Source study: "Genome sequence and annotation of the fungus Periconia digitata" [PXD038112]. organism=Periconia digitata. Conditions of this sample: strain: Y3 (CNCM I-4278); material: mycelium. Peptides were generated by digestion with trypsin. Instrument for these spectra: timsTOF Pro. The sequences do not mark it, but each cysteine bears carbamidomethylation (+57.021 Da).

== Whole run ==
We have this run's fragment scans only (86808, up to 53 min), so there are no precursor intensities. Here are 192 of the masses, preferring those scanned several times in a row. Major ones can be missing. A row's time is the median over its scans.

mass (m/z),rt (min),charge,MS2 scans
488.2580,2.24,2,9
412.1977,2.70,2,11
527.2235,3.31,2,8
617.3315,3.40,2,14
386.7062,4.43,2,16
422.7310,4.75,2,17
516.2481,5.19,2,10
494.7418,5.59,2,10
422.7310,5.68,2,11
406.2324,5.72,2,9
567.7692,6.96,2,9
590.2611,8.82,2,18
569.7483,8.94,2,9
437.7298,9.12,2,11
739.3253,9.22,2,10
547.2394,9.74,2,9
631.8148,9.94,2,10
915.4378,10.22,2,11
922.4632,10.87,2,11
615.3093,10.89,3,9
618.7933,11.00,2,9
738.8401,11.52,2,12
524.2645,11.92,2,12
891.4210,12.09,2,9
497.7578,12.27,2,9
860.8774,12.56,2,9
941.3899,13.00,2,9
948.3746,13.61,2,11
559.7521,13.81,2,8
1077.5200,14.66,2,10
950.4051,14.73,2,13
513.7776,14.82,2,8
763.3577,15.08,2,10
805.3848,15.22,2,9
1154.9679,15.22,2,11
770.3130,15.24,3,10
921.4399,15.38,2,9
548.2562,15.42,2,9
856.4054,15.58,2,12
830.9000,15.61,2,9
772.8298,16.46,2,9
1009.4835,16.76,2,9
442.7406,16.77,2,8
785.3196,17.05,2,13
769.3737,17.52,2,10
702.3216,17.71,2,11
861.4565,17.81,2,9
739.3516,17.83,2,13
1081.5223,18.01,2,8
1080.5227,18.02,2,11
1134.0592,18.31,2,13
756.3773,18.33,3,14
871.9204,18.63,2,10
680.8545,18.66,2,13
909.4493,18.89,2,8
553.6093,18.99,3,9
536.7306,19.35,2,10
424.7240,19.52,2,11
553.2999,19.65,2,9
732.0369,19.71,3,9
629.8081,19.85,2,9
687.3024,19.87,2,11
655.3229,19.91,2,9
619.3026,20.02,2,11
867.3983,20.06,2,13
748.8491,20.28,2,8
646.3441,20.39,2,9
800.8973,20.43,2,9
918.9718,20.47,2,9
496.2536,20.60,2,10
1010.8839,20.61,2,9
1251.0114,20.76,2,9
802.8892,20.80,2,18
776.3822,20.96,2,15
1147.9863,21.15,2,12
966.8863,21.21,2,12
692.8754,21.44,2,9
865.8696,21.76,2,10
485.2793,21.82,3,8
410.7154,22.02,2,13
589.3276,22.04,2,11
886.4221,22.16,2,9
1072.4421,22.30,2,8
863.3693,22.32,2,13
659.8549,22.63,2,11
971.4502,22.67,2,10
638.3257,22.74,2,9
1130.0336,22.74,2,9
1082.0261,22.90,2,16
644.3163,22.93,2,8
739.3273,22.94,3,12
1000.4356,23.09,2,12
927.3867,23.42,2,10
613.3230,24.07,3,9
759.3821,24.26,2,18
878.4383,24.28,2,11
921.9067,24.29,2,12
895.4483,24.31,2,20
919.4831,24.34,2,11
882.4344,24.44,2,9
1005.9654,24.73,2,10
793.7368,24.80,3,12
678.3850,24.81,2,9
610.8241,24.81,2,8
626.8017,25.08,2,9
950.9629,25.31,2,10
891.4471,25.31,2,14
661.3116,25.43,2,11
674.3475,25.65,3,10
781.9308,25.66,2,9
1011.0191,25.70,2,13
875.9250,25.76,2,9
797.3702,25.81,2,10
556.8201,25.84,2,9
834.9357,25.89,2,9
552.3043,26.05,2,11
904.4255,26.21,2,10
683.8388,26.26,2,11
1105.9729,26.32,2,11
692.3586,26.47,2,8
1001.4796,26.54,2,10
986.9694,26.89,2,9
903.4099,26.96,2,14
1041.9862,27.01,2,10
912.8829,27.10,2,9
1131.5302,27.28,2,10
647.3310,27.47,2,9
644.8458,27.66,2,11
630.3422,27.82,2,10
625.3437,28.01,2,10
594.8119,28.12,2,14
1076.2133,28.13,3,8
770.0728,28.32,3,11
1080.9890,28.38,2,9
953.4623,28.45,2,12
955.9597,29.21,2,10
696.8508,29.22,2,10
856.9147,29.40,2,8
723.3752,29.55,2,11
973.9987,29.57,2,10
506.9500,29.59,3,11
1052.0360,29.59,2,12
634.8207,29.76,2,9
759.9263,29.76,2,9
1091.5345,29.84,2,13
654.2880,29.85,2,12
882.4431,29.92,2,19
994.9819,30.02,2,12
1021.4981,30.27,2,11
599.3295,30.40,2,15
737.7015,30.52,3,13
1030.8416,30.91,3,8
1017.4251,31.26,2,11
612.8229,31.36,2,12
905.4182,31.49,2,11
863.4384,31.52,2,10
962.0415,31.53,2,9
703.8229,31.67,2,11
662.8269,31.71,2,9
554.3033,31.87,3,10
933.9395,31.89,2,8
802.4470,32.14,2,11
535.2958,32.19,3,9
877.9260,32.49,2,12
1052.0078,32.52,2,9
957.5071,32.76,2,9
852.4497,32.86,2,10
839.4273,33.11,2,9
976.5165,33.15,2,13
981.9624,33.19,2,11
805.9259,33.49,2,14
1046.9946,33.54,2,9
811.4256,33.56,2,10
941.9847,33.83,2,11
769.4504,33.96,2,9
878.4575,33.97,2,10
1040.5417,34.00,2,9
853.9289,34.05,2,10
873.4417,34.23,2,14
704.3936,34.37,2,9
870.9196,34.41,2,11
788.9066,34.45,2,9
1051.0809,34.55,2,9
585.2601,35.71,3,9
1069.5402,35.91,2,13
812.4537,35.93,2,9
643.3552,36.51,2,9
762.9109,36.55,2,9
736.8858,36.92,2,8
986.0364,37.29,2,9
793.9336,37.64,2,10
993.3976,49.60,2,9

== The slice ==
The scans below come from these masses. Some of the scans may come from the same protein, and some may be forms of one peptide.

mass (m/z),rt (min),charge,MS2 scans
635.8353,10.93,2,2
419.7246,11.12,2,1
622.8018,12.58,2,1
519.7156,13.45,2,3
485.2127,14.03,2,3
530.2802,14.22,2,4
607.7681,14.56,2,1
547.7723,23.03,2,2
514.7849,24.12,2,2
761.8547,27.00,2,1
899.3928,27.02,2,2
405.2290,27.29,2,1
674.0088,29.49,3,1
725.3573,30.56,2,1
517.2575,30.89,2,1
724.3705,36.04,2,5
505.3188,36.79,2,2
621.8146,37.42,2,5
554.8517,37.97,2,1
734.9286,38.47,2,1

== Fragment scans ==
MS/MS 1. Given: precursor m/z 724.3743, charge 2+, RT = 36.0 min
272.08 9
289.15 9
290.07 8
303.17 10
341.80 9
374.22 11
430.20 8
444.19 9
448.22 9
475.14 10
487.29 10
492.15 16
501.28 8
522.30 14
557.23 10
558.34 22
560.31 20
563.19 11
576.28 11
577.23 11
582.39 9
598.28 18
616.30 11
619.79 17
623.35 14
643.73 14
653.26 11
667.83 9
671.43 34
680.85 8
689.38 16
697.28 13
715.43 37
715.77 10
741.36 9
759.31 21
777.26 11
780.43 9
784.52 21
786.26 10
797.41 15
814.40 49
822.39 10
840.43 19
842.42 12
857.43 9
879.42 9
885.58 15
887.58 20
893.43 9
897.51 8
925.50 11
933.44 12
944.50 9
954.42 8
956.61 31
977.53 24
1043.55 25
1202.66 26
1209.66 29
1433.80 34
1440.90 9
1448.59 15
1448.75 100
Interpretation: AMECATLIALAVGK [0.90]
Assignments: y7 (671.43); y10 (956.61); y6 (558.34); b7-H2O (759.31); y8 (784.52); b4 (492.15); y9 (885.58); y12++ (623.35); b5 (563.19)

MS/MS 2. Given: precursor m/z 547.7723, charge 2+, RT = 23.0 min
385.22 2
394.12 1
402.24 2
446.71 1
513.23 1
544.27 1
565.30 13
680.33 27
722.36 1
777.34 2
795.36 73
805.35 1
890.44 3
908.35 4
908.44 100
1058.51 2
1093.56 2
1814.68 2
Interpretation: SVLDDYQVR [0.99]
Assignments: y7 (908.44); y6 (795.36); y5 (680.33); y4 (565.30); y6-H2O (777.34); y3-NH3 (385.22); y3 (402.24); int. DDY (394.12)

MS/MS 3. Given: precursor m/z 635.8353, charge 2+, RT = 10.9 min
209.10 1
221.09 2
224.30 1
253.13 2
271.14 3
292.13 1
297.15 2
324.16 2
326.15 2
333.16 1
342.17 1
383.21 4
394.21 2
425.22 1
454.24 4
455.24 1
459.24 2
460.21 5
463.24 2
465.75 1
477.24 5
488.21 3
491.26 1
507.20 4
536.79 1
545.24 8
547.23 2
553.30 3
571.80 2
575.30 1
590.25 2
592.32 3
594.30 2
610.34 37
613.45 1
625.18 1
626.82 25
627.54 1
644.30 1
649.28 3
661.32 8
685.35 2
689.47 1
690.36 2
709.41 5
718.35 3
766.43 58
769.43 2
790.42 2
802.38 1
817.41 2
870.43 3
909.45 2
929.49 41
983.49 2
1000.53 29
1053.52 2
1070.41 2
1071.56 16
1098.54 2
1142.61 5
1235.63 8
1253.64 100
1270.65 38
Interpretation: QAAAYGVGVAAHR [0.99]
Assignments: y8 (766.43); y9 (929.49); parent (1270.65); y6 (610.34); y10 (1000.53); parent-H2O++ (626.82); y11 (1071.56); b6-NH3 (545.24); b7 (661.32); y7 (709.41); y12 (1142.61); y3 (383.21); y4 (454.24); b10-H2O (870.43); b5-NH3 (488.21); b8 (718.35); b3 (271.14); y10-NH3 (983.49); b3-H2O (253.13); b9 (817.41); b4-H2O (324.16); y12++ (571.80); b4 (342.17); b7-NH3 (644.30)

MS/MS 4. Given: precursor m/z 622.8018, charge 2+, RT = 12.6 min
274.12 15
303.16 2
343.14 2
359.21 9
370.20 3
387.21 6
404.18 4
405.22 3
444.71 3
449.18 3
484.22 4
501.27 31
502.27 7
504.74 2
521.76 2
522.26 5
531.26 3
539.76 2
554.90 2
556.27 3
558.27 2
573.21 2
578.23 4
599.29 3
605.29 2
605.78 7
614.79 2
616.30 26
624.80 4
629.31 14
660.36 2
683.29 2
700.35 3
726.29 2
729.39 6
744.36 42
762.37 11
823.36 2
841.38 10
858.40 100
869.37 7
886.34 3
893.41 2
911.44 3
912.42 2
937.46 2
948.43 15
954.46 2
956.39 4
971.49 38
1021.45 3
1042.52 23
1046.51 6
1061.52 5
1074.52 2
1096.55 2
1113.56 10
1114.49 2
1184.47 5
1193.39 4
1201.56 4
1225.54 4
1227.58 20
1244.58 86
Interpretation: MAAINQDPTQR [0.99]
Assignments: y7 (858.40); y6 (744.36); y8 (971.49); y4 (501.27); y5 (616.30); y9 (1042.52); b3 (274.12); b6 (629.31); y10 (1113.56); b8 (841.38); b5-NH3 (484.22); int. AAIN (370.20); y9++ (521.76); y8-NH3 (954.46); b8-H2O (823.36)

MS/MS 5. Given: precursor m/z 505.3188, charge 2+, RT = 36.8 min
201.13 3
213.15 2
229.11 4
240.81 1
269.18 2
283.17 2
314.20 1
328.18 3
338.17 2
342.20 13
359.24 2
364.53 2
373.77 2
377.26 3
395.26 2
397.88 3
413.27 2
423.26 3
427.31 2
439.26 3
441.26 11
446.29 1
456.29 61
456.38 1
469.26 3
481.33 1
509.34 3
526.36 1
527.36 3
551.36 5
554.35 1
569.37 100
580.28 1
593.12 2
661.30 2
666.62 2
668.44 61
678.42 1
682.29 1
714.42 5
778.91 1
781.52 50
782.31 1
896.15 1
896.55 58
Interpretation: LDLVLPALR [0.99]
Assignments: y5 (569.37); y4 (456.29); y6 (668.44); y8 (896.55); y7 (781.52); b3 (342.20); b4 (441.26); b4-H2O (423.26); y4-NH3 (439.26); int. DLV (328.18); a4 (413.27); y3 (359.24); a3 (314.20); b5 (554.35)

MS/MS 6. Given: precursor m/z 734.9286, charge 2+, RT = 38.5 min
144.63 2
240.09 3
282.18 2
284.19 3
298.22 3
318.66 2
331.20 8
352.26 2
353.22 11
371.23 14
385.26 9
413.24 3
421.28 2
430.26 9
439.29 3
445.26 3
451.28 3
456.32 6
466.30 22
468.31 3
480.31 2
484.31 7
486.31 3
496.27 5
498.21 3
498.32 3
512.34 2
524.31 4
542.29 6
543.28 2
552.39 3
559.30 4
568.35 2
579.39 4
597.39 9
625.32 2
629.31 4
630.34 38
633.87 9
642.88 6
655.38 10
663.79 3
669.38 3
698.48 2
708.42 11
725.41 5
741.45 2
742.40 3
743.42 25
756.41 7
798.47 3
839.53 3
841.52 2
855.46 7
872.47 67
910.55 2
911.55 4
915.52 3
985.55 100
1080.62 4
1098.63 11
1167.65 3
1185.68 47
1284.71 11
Interpretation: ALVSLIELAEVSPK [0.99]
Assignments: y9 (985.55); y8 (872.47); y11 (1185.68); y6 (630.34); y7 (743.42); b5-H2O (466.30); b4 (371.23); b4-H2O (353.22); y12 (1284.71); y10 (1098.63); b7-H2O (708.42); y12-H2O++ (633.87); y4 (430.26); b6 (597.39); y3 (331.20); b5 (484.31); a5 (456.32); y12++ (642.88); y7-H2O (725.41); y5 (559.30); b6-H2O (579.39); y10-H2O (1080.62); y11-H2O (1167.65); b8 (839.53); y4-NH3 (413.24); b3 (284.19); b9 (910.55)

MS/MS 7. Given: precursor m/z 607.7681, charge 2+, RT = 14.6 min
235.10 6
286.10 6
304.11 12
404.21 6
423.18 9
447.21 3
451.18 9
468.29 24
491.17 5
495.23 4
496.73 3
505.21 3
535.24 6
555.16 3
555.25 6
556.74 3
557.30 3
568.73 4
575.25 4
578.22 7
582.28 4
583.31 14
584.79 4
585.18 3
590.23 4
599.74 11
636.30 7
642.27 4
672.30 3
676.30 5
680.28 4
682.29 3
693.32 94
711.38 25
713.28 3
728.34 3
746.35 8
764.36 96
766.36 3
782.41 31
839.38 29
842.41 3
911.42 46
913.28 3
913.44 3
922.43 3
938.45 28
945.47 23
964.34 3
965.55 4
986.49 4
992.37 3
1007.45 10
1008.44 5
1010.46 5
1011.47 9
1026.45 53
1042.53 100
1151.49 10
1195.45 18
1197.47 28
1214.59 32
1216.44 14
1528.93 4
Interpretation: STDFAGTMQEK [0.99]
Assignments: y7 (764.36); y6 (693.32); y9 (1026.45); y8 (911.42); b3 (304.11); a4 (423.18); b4 (451.18); y7-H2O (746.35); y5 (636.30); y3 (404.21); y10-H2O++ (555.25); y4 (535.24); b3-H2O (286.10); y9-H2O (1008.44); y6-NH3 (676.30); b7 (680.28); y8-H2O++ (447.21); y9-NH3++ (505.21)

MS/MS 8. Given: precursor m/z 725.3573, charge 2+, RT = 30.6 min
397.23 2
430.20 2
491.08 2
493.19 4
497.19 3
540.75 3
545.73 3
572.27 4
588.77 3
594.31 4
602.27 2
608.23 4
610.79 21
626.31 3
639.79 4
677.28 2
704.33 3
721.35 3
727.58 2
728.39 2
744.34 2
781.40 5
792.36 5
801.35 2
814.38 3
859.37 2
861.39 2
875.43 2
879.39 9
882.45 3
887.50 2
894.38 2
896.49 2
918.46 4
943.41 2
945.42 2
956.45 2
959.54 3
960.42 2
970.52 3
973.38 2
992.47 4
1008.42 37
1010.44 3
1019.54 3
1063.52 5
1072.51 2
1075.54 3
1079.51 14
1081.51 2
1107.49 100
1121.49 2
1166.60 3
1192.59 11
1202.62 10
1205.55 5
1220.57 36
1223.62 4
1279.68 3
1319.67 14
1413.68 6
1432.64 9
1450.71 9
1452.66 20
Interpretation: AALMAISAISEGCR [0.80]
Assignments: y8 (879.39); y7 (792.36); y5 (608.23); y9 (992.47); y11-H2O++ (588.77)

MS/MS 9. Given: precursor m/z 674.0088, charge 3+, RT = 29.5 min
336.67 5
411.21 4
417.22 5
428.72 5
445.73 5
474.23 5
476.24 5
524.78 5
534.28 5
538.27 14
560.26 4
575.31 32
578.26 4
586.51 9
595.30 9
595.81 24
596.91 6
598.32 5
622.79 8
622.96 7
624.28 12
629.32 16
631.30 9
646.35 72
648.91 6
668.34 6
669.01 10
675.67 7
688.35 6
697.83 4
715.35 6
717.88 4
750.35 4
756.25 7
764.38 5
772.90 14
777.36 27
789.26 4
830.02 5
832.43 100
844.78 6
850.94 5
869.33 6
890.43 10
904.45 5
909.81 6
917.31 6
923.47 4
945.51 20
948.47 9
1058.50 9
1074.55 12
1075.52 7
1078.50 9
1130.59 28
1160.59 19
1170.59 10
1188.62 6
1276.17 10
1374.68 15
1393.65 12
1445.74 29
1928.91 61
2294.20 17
Interpretation: AHGPQSAQLGQLWAVTAER [0.99]
Assignments: y7 (832.43); y6 (646.35); y5 (575.31); b14 (1445.74); y10 (1130.59); b8 (777.36); y8 (945.51); y6-NH3 (629.32); b13 (1374.68); b15++ (772.90); b11++ (538.27); b9 (890.43); b12-H2O (1170.59); b11-NH3 (1058.50); b7-H2O (631.30); b11 (1075.52); parent-NH3+++ (668.34); b12 (1188.62); b15-NH3++ (764.38); y4 (476.24); b10++ (474.23); b9++ (445.73); b6 (578.26); b6-H2O (560.26); b18++ (923.47)

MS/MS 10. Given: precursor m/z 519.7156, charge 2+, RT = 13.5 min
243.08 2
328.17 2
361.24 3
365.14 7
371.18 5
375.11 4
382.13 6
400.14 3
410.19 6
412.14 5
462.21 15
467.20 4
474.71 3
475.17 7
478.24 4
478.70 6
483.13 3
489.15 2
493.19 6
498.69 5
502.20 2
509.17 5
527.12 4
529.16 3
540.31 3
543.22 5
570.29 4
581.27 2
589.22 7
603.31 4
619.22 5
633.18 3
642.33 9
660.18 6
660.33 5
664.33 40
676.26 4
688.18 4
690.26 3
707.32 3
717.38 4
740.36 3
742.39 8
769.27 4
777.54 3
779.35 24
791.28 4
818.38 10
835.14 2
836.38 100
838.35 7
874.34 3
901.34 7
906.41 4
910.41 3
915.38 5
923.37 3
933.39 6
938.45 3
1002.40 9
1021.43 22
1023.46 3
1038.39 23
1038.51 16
Interpretation: DSGDGDMLTK [0.99]
Assignments: y8 (836.38); y6 (664.33); y7 (779.35); y9++ (462.21); b7-H2O (660.18); b8 (791.28); b4 (375.11); y3 (361.24)

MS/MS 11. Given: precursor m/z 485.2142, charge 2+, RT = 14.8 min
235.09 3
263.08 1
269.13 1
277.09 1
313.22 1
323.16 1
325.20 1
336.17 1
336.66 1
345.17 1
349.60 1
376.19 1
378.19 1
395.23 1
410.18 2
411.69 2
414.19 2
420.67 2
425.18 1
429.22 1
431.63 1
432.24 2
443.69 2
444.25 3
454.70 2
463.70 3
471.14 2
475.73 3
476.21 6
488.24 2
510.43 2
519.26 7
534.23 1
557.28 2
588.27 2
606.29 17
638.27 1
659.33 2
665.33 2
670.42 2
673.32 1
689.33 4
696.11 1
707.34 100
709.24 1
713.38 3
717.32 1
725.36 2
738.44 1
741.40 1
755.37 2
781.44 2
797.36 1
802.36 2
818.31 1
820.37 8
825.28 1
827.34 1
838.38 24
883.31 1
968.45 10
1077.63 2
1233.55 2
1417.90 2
Interpretation: MMTSSAWR [0.99]
Assignments: y6 (707.34); y7 (838.38); y5 (606.29); y7-H2O (820.37); y4 (519.26); parent-H2O++ (476.21); y6-H2O (689.33); a2 (235.09); y6-H2O++ (345.17)

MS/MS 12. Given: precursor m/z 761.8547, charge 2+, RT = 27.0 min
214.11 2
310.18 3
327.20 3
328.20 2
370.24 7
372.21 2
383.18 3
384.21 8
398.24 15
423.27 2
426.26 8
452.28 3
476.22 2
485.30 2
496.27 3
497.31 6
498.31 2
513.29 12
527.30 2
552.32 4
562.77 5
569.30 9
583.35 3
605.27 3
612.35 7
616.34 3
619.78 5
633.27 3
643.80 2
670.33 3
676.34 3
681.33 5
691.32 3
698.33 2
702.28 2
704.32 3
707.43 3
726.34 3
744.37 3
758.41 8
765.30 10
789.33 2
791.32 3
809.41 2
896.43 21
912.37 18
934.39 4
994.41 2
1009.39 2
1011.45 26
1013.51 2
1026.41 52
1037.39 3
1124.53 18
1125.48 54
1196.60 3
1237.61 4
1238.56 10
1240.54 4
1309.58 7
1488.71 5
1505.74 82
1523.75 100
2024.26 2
Interpretation: AAAALVNFCEEAEK [0.99]
Assignments: y9 (1125.48); y8 (1026.41); y7 (912.37); b5 (398.24); y10 (1238.56); y6 (765.30); b8 (758.41); b6 (497.31); y10++ (619.78); int. LVN (327.20); y13++ (726.34); y5 (605.27); y8-NH3 (1009.39); b3 (214.11)

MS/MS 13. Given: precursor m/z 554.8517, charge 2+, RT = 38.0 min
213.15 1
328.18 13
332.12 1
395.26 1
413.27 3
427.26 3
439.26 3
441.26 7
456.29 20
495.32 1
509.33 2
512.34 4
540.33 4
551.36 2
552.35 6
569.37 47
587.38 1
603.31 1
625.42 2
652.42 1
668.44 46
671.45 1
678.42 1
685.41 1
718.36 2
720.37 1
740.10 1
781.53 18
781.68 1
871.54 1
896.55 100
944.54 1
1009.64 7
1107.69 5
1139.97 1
Relative to scan 5, the neutral mass is about 99.07 Da heavier. Shared peaks include scan 5's y4, y5, y6, y7 and y8. Shifted by that mass: scan 5's b3 to 441.26 (b4 here), b4 to 540.33 (b5 here).
Interpretation: VLDLVLPALR [0.99]
Assignments: y8 (896.55); y5 (569.37); y6 (668.44); y4 (456.29); y7 (781.53); b3 (328.18); y9 (1009.64); b4 (441.26); y5-NH3 (552.35); a5 (512.34); b5 (540.33); y4-NH3 (439.26); b2 (213.15); int. LPAL (395.26)

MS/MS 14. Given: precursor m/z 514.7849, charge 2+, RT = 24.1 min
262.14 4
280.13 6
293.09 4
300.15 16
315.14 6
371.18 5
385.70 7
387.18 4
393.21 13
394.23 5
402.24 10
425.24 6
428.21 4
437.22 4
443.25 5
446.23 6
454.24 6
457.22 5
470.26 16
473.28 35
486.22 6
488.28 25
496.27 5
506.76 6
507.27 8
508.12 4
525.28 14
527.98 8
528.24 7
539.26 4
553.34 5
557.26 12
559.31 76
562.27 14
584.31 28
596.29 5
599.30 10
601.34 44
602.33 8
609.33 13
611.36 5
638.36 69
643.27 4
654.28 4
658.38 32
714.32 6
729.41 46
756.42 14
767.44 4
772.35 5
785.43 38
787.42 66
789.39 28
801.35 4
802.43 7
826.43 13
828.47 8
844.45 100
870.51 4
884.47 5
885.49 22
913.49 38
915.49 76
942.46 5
Interpretation: IADAVAELAR [0.99]
Assignments: y8 (844.45); y5 (559.31); y9 (915.49); y7 (729.41); y6 (658.38); y4 (488.28); b3 (300.15); b5 (470.26); y8-H2O (826.43); b4 (371.18)

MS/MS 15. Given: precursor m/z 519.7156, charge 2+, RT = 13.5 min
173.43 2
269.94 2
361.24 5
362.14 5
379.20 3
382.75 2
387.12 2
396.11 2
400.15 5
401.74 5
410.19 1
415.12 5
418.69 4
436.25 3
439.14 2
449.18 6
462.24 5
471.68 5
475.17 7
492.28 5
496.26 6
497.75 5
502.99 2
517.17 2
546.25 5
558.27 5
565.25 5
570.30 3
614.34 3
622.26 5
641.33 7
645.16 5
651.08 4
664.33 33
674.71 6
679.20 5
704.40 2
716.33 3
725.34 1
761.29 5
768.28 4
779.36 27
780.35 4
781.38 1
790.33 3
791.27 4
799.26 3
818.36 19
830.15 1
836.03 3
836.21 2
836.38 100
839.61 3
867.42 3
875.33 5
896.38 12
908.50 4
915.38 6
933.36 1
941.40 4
Same precursor as scan 10 and at about the same time. The peaks in common include that scan's b8, y3, y6, y7 and y8.
Interpretation: DSGDGDMLTK [0.99]
Assignments: y8 (836.38); y6 (664.33); y7 (779.36); y8-H2O (818.36); y4 (492.28); y3 (361.24); y8++ (418.69); b8 (791.27); y8-NH3++ (410.19)

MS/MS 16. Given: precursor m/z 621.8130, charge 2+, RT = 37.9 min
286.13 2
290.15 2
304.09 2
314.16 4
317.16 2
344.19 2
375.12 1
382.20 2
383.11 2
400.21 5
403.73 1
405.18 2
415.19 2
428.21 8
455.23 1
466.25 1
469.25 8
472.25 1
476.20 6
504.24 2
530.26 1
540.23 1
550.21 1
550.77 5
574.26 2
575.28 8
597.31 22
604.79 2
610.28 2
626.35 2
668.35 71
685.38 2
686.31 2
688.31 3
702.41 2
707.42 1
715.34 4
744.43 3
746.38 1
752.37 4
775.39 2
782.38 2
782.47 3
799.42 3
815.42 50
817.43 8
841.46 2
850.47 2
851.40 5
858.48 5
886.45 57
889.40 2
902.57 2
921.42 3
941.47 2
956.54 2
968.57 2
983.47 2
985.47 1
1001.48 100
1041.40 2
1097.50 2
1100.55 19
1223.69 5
Interpretation: AAVDAFAQFFR [0.99]
Assignments: y8 (1001.48); y5 (668.35); y7 (886.45); y6 (815.42); y4 (597.31); y9 (1100.55); b5 (428.21); y3 (469.25); b6 (575.28); y9++ (550.77); a5 (400.21); b9 (921.42); int. AFA (290.15); y8-H2O (983.47)

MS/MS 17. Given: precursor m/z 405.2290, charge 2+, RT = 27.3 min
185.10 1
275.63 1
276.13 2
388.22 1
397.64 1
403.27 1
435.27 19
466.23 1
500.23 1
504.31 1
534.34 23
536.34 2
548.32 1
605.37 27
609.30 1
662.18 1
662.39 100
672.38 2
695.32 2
Interpretation: FGAVIFR [0.90]
Assignments: y6 (662.39); y5 (605.37); y4 (534.34); y3 (435.27); b3 (276.13)

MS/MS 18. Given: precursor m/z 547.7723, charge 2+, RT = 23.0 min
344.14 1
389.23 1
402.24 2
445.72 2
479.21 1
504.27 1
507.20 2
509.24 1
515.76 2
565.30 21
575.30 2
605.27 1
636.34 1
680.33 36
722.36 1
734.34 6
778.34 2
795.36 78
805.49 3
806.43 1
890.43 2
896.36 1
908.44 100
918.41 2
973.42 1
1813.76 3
The same precursor as scan 2 and at about the same time. Shared peaks include scan 2's y3, y4, y5, y6 and y7.
Interpretation: SVLDDYQVR [0.99]
Assignments: y7 (908.44); y6 (795.36); y5 (680.33); y4 (565.30); y7-H2O (890.43); y3 (402.24); y7-H2O++ (445.72)

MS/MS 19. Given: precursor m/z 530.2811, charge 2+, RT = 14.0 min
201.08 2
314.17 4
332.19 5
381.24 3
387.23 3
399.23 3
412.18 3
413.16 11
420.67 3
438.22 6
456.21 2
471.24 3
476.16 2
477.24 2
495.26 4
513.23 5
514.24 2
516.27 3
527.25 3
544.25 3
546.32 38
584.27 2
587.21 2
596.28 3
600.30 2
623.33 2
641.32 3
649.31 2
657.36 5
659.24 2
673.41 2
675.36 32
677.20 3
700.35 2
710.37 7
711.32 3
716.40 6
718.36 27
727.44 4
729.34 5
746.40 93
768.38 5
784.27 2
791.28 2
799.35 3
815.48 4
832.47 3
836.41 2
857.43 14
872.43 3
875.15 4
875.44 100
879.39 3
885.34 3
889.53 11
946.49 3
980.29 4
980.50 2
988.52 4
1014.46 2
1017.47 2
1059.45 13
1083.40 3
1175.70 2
Interpretation: ALEAETLQGK [0.99]
Assignments: y8 (875.44); y7 (746.40); y5 (546.32); y6 (675.36); y8-H2O (857.43); b7-H2O (710.37); y8++ (438.22); y3 (332.19); y6-H2O (657.36); y9 (988.52); b3 (314.17); b5 (514.24)

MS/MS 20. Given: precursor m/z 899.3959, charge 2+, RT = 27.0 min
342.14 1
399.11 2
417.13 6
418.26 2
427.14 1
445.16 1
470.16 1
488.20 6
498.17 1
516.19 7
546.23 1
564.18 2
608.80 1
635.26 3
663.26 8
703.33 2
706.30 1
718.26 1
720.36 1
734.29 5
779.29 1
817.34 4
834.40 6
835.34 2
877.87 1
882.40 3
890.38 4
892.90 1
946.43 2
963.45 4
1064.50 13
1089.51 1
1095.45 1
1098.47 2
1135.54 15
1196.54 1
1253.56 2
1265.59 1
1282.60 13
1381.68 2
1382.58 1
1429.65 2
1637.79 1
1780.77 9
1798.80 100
Interpretation: ADDDVFATENACASIAK [0.99]
Assignments: y11 (1135.54); y10 (1064.50); y12 (1282.60); b6 (663.26); b5 (516.19); y8 (834.40); b4 (417.13); b7 (734.29); b8-H2O (817.34); parent-H2O++ (890.38); y9 (963.45); y4 (418.26); b8 (835.34); b4-H2O (399.11); y9-NH3 (946.43); y7-NH3 (703.33); y13 (1381.68); y7 (720.36); a7 (706.30); y12-NH3 (1265.59)

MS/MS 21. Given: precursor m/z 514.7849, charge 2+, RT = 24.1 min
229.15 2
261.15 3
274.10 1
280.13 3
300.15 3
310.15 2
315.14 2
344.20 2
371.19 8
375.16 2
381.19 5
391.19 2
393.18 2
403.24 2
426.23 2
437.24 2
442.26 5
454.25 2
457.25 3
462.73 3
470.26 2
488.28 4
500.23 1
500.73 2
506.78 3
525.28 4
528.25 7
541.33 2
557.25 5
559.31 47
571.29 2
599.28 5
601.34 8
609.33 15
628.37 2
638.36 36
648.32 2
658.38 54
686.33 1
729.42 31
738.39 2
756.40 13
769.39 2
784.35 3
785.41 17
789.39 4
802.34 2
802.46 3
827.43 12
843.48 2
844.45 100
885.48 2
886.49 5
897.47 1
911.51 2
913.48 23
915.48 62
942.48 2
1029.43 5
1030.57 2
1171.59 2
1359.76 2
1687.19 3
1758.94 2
The same precursor as scan 14 and at about the same time. Shared peaks include scan 14's b4, b5, y4, y5, y6, y7, y8 and y9.
Interpretation: IADAVAELAR [0.99]
Assignments: y8 (844.45); y9 (915.48); y6 (658.38); y5 (559.31); y7 (729.42); b4 (371.19); a5 (442.26); y4 (488.28); b3 (300.15); b5 (470.26); y9-H2O (897.47)
Probably co-isolated: SDAFTAHAPL (2+), giving y2 (229.15); b3 (274.10); y4 (437.24); y6 (609.33); y7 (756.40); y8 (827.43)

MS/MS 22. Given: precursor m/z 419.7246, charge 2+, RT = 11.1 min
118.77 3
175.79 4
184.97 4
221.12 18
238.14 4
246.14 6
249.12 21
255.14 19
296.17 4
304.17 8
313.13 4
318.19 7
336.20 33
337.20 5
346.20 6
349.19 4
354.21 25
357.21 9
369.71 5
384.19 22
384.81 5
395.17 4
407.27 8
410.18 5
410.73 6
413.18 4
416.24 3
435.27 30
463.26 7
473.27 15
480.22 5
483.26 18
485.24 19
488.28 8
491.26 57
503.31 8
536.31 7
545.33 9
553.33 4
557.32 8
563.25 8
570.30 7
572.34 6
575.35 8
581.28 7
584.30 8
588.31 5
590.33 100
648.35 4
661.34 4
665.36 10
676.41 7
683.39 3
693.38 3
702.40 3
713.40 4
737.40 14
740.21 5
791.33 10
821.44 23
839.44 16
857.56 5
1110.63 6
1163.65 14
Interpretation: TFVHVVH [0.99]
Assignments: y5 (590.33); y4 (491.26); int. VHVV (435.27); y3 (354.21); b2 (249.12); b4 (485.24); y2 (255.14); int. FVHV (483.26); a2 (221.12); y6 (737.40); b6-H2O (665.36); b5 (584.30); parent-H2O++ (410.73); y4++ (246.14); b6 (683.39)

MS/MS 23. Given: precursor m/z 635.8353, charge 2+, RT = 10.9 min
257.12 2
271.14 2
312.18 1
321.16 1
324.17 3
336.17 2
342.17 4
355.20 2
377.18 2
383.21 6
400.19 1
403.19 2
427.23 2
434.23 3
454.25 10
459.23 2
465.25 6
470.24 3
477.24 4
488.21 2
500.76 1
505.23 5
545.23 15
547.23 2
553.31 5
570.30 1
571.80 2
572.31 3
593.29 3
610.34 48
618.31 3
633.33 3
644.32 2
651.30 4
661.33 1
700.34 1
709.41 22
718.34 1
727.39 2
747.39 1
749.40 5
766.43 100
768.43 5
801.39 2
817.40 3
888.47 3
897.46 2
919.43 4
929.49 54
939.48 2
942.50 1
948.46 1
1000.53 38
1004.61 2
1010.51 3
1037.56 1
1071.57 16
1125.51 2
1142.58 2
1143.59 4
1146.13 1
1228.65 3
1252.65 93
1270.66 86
Same precursor as scan 3 and at about the same time. Shared peaks include that scan's y4, y6, y7, y8, y9, y10, y11 and y12++.
Interpretation: QAAAYGVGVAAHR [0.99]
Assignments: y8 (766.43); parent (1270.66); y9 (929.49); y6 (610.34); y10 (1000.53); y7 (709.41); y11 (1071.57); b6-NH3 (545.23); y4 (454.25); y3 (383.21); y9++ (465.25); b5 (505.23); y8-NH3 (749.40); y5 (553.31); a5 (477.24); b4 (342.17); b10 (888.47); b4-H2O (324.17); a7 (633.33); b9 (817.40); y7++ (355.20); b5-NH3 (488.21); b3 (271.14); int. AAAY (377.18); y12++ (571.80); y12 (1142.58); y10++ (500.76); y2 (312.18); b8-H2O (700.34); b7 (661.33); b8 (718.34)

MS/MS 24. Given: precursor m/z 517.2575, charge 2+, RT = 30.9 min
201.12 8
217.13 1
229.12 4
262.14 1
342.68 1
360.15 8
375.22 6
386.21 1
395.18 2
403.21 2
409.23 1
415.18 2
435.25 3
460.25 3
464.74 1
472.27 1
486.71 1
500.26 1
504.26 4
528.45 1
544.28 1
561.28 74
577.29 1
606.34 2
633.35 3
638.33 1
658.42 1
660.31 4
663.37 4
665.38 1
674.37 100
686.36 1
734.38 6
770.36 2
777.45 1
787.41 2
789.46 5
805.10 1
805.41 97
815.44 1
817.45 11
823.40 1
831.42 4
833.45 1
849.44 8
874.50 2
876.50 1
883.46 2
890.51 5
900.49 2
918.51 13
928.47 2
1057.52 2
Interpretation: DLMIGELDK [0.99]
Assignments: y6 (674.37); y7 (805.41); y5 (561.28); a2 (201.12); b3 (360.15); y3 (375.22); y4 (504.26); b2 (229.12); int. GELD (415.18); y7++ (403.21); y2 (262.14)

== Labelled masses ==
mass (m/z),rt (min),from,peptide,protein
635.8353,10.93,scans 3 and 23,QAAAYGVGVAAHR,TOG domain-containing protein (A0A9W4XXU1)
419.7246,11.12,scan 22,TFVHVVH,TOG domain-containing protein (A0A9W4XXU1)
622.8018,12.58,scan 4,MAAINQDPTQR,TOG domain-containing protein (A0A9W4XXU1)
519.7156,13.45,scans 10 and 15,DSGDGDMLTK,TOG domain-containing protein (A0A9W4XXU1)
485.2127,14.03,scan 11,MMTSSAWR,TOG domain-containing protein (A0A9W4XXU1)
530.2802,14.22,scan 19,ALEAETLQGK,TOG domain-containing protein (A0A9W4XXU1)
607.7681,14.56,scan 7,STDFAGTMQEK,TOG domain-containing protein (A0A9W4XXU1)
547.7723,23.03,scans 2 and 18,SVLDDYQVR,TOG domain-containing protein (A0A9W4XXU1)
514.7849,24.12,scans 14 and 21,IADAVAELAR,TOG domain-containing protein (A0A9W4XXU1)
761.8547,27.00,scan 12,AAAALVNFCEEAEK,TOG domain-containing protein (A0A9W4XXU1)
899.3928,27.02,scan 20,ADDDVFATENACASIAK,TOG domain-containing protein (A0A9W4XXU1)
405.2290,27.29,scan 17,FGAVIFR,TOG domain-containing protein (A0A9W4XXU1)
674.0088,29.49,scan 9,AHGPQSAQLGQLWAVTAER,TOG domain-containing protein (A0A9W4XXU1)
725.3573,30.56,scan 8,AALMAISAISEGCR (uncertain),"TOG domain-containing protein (A0A9W4XXU1), if the peptide is right"
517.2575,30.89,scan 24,DLMIGELDK,TOG domain-containing protein (A0A9W4XXU1)
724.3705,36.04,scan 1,AMECATLIALAVGK,TOG domain-containing protein (A0A9W4XXU1)
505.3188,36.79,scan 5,LDLVLPALR,TOG domain-containing protein (A0A9W4XXU1)
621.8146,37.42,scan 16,AAVDAFAQFFR,TOG domain-containing protein (A0A9W4XXU1)
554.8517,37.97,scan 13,VLDLVLPALR,TOG domain-containing protein (A0A9W4XXU1)
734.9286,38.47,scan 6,ALVSLIELAEVSPK,TOG domain-containing protein (A0A9W4XXU1)

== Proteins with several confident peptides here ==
- Scans 1, 2, 3, 4, 5, 6, 7, 9, 10, 11, 12, 13, 14, 15, 16, 17, 18, 19, 20, 21, 22, 23 and 24: 19 peptides of TOG domain-containing protein (PDIGIT_LOCUS11610, A0A9W4XXU1). These scans cover residues 65-71, 121-130, 198-208, 234-257, 378-385, 403-421, 439-449, 473-486, 560-573, 739-757, 804-812, 875-885, 927-939, 966-982 and 1039-1055 of its 1095 residues. Scan 8 may belong here too.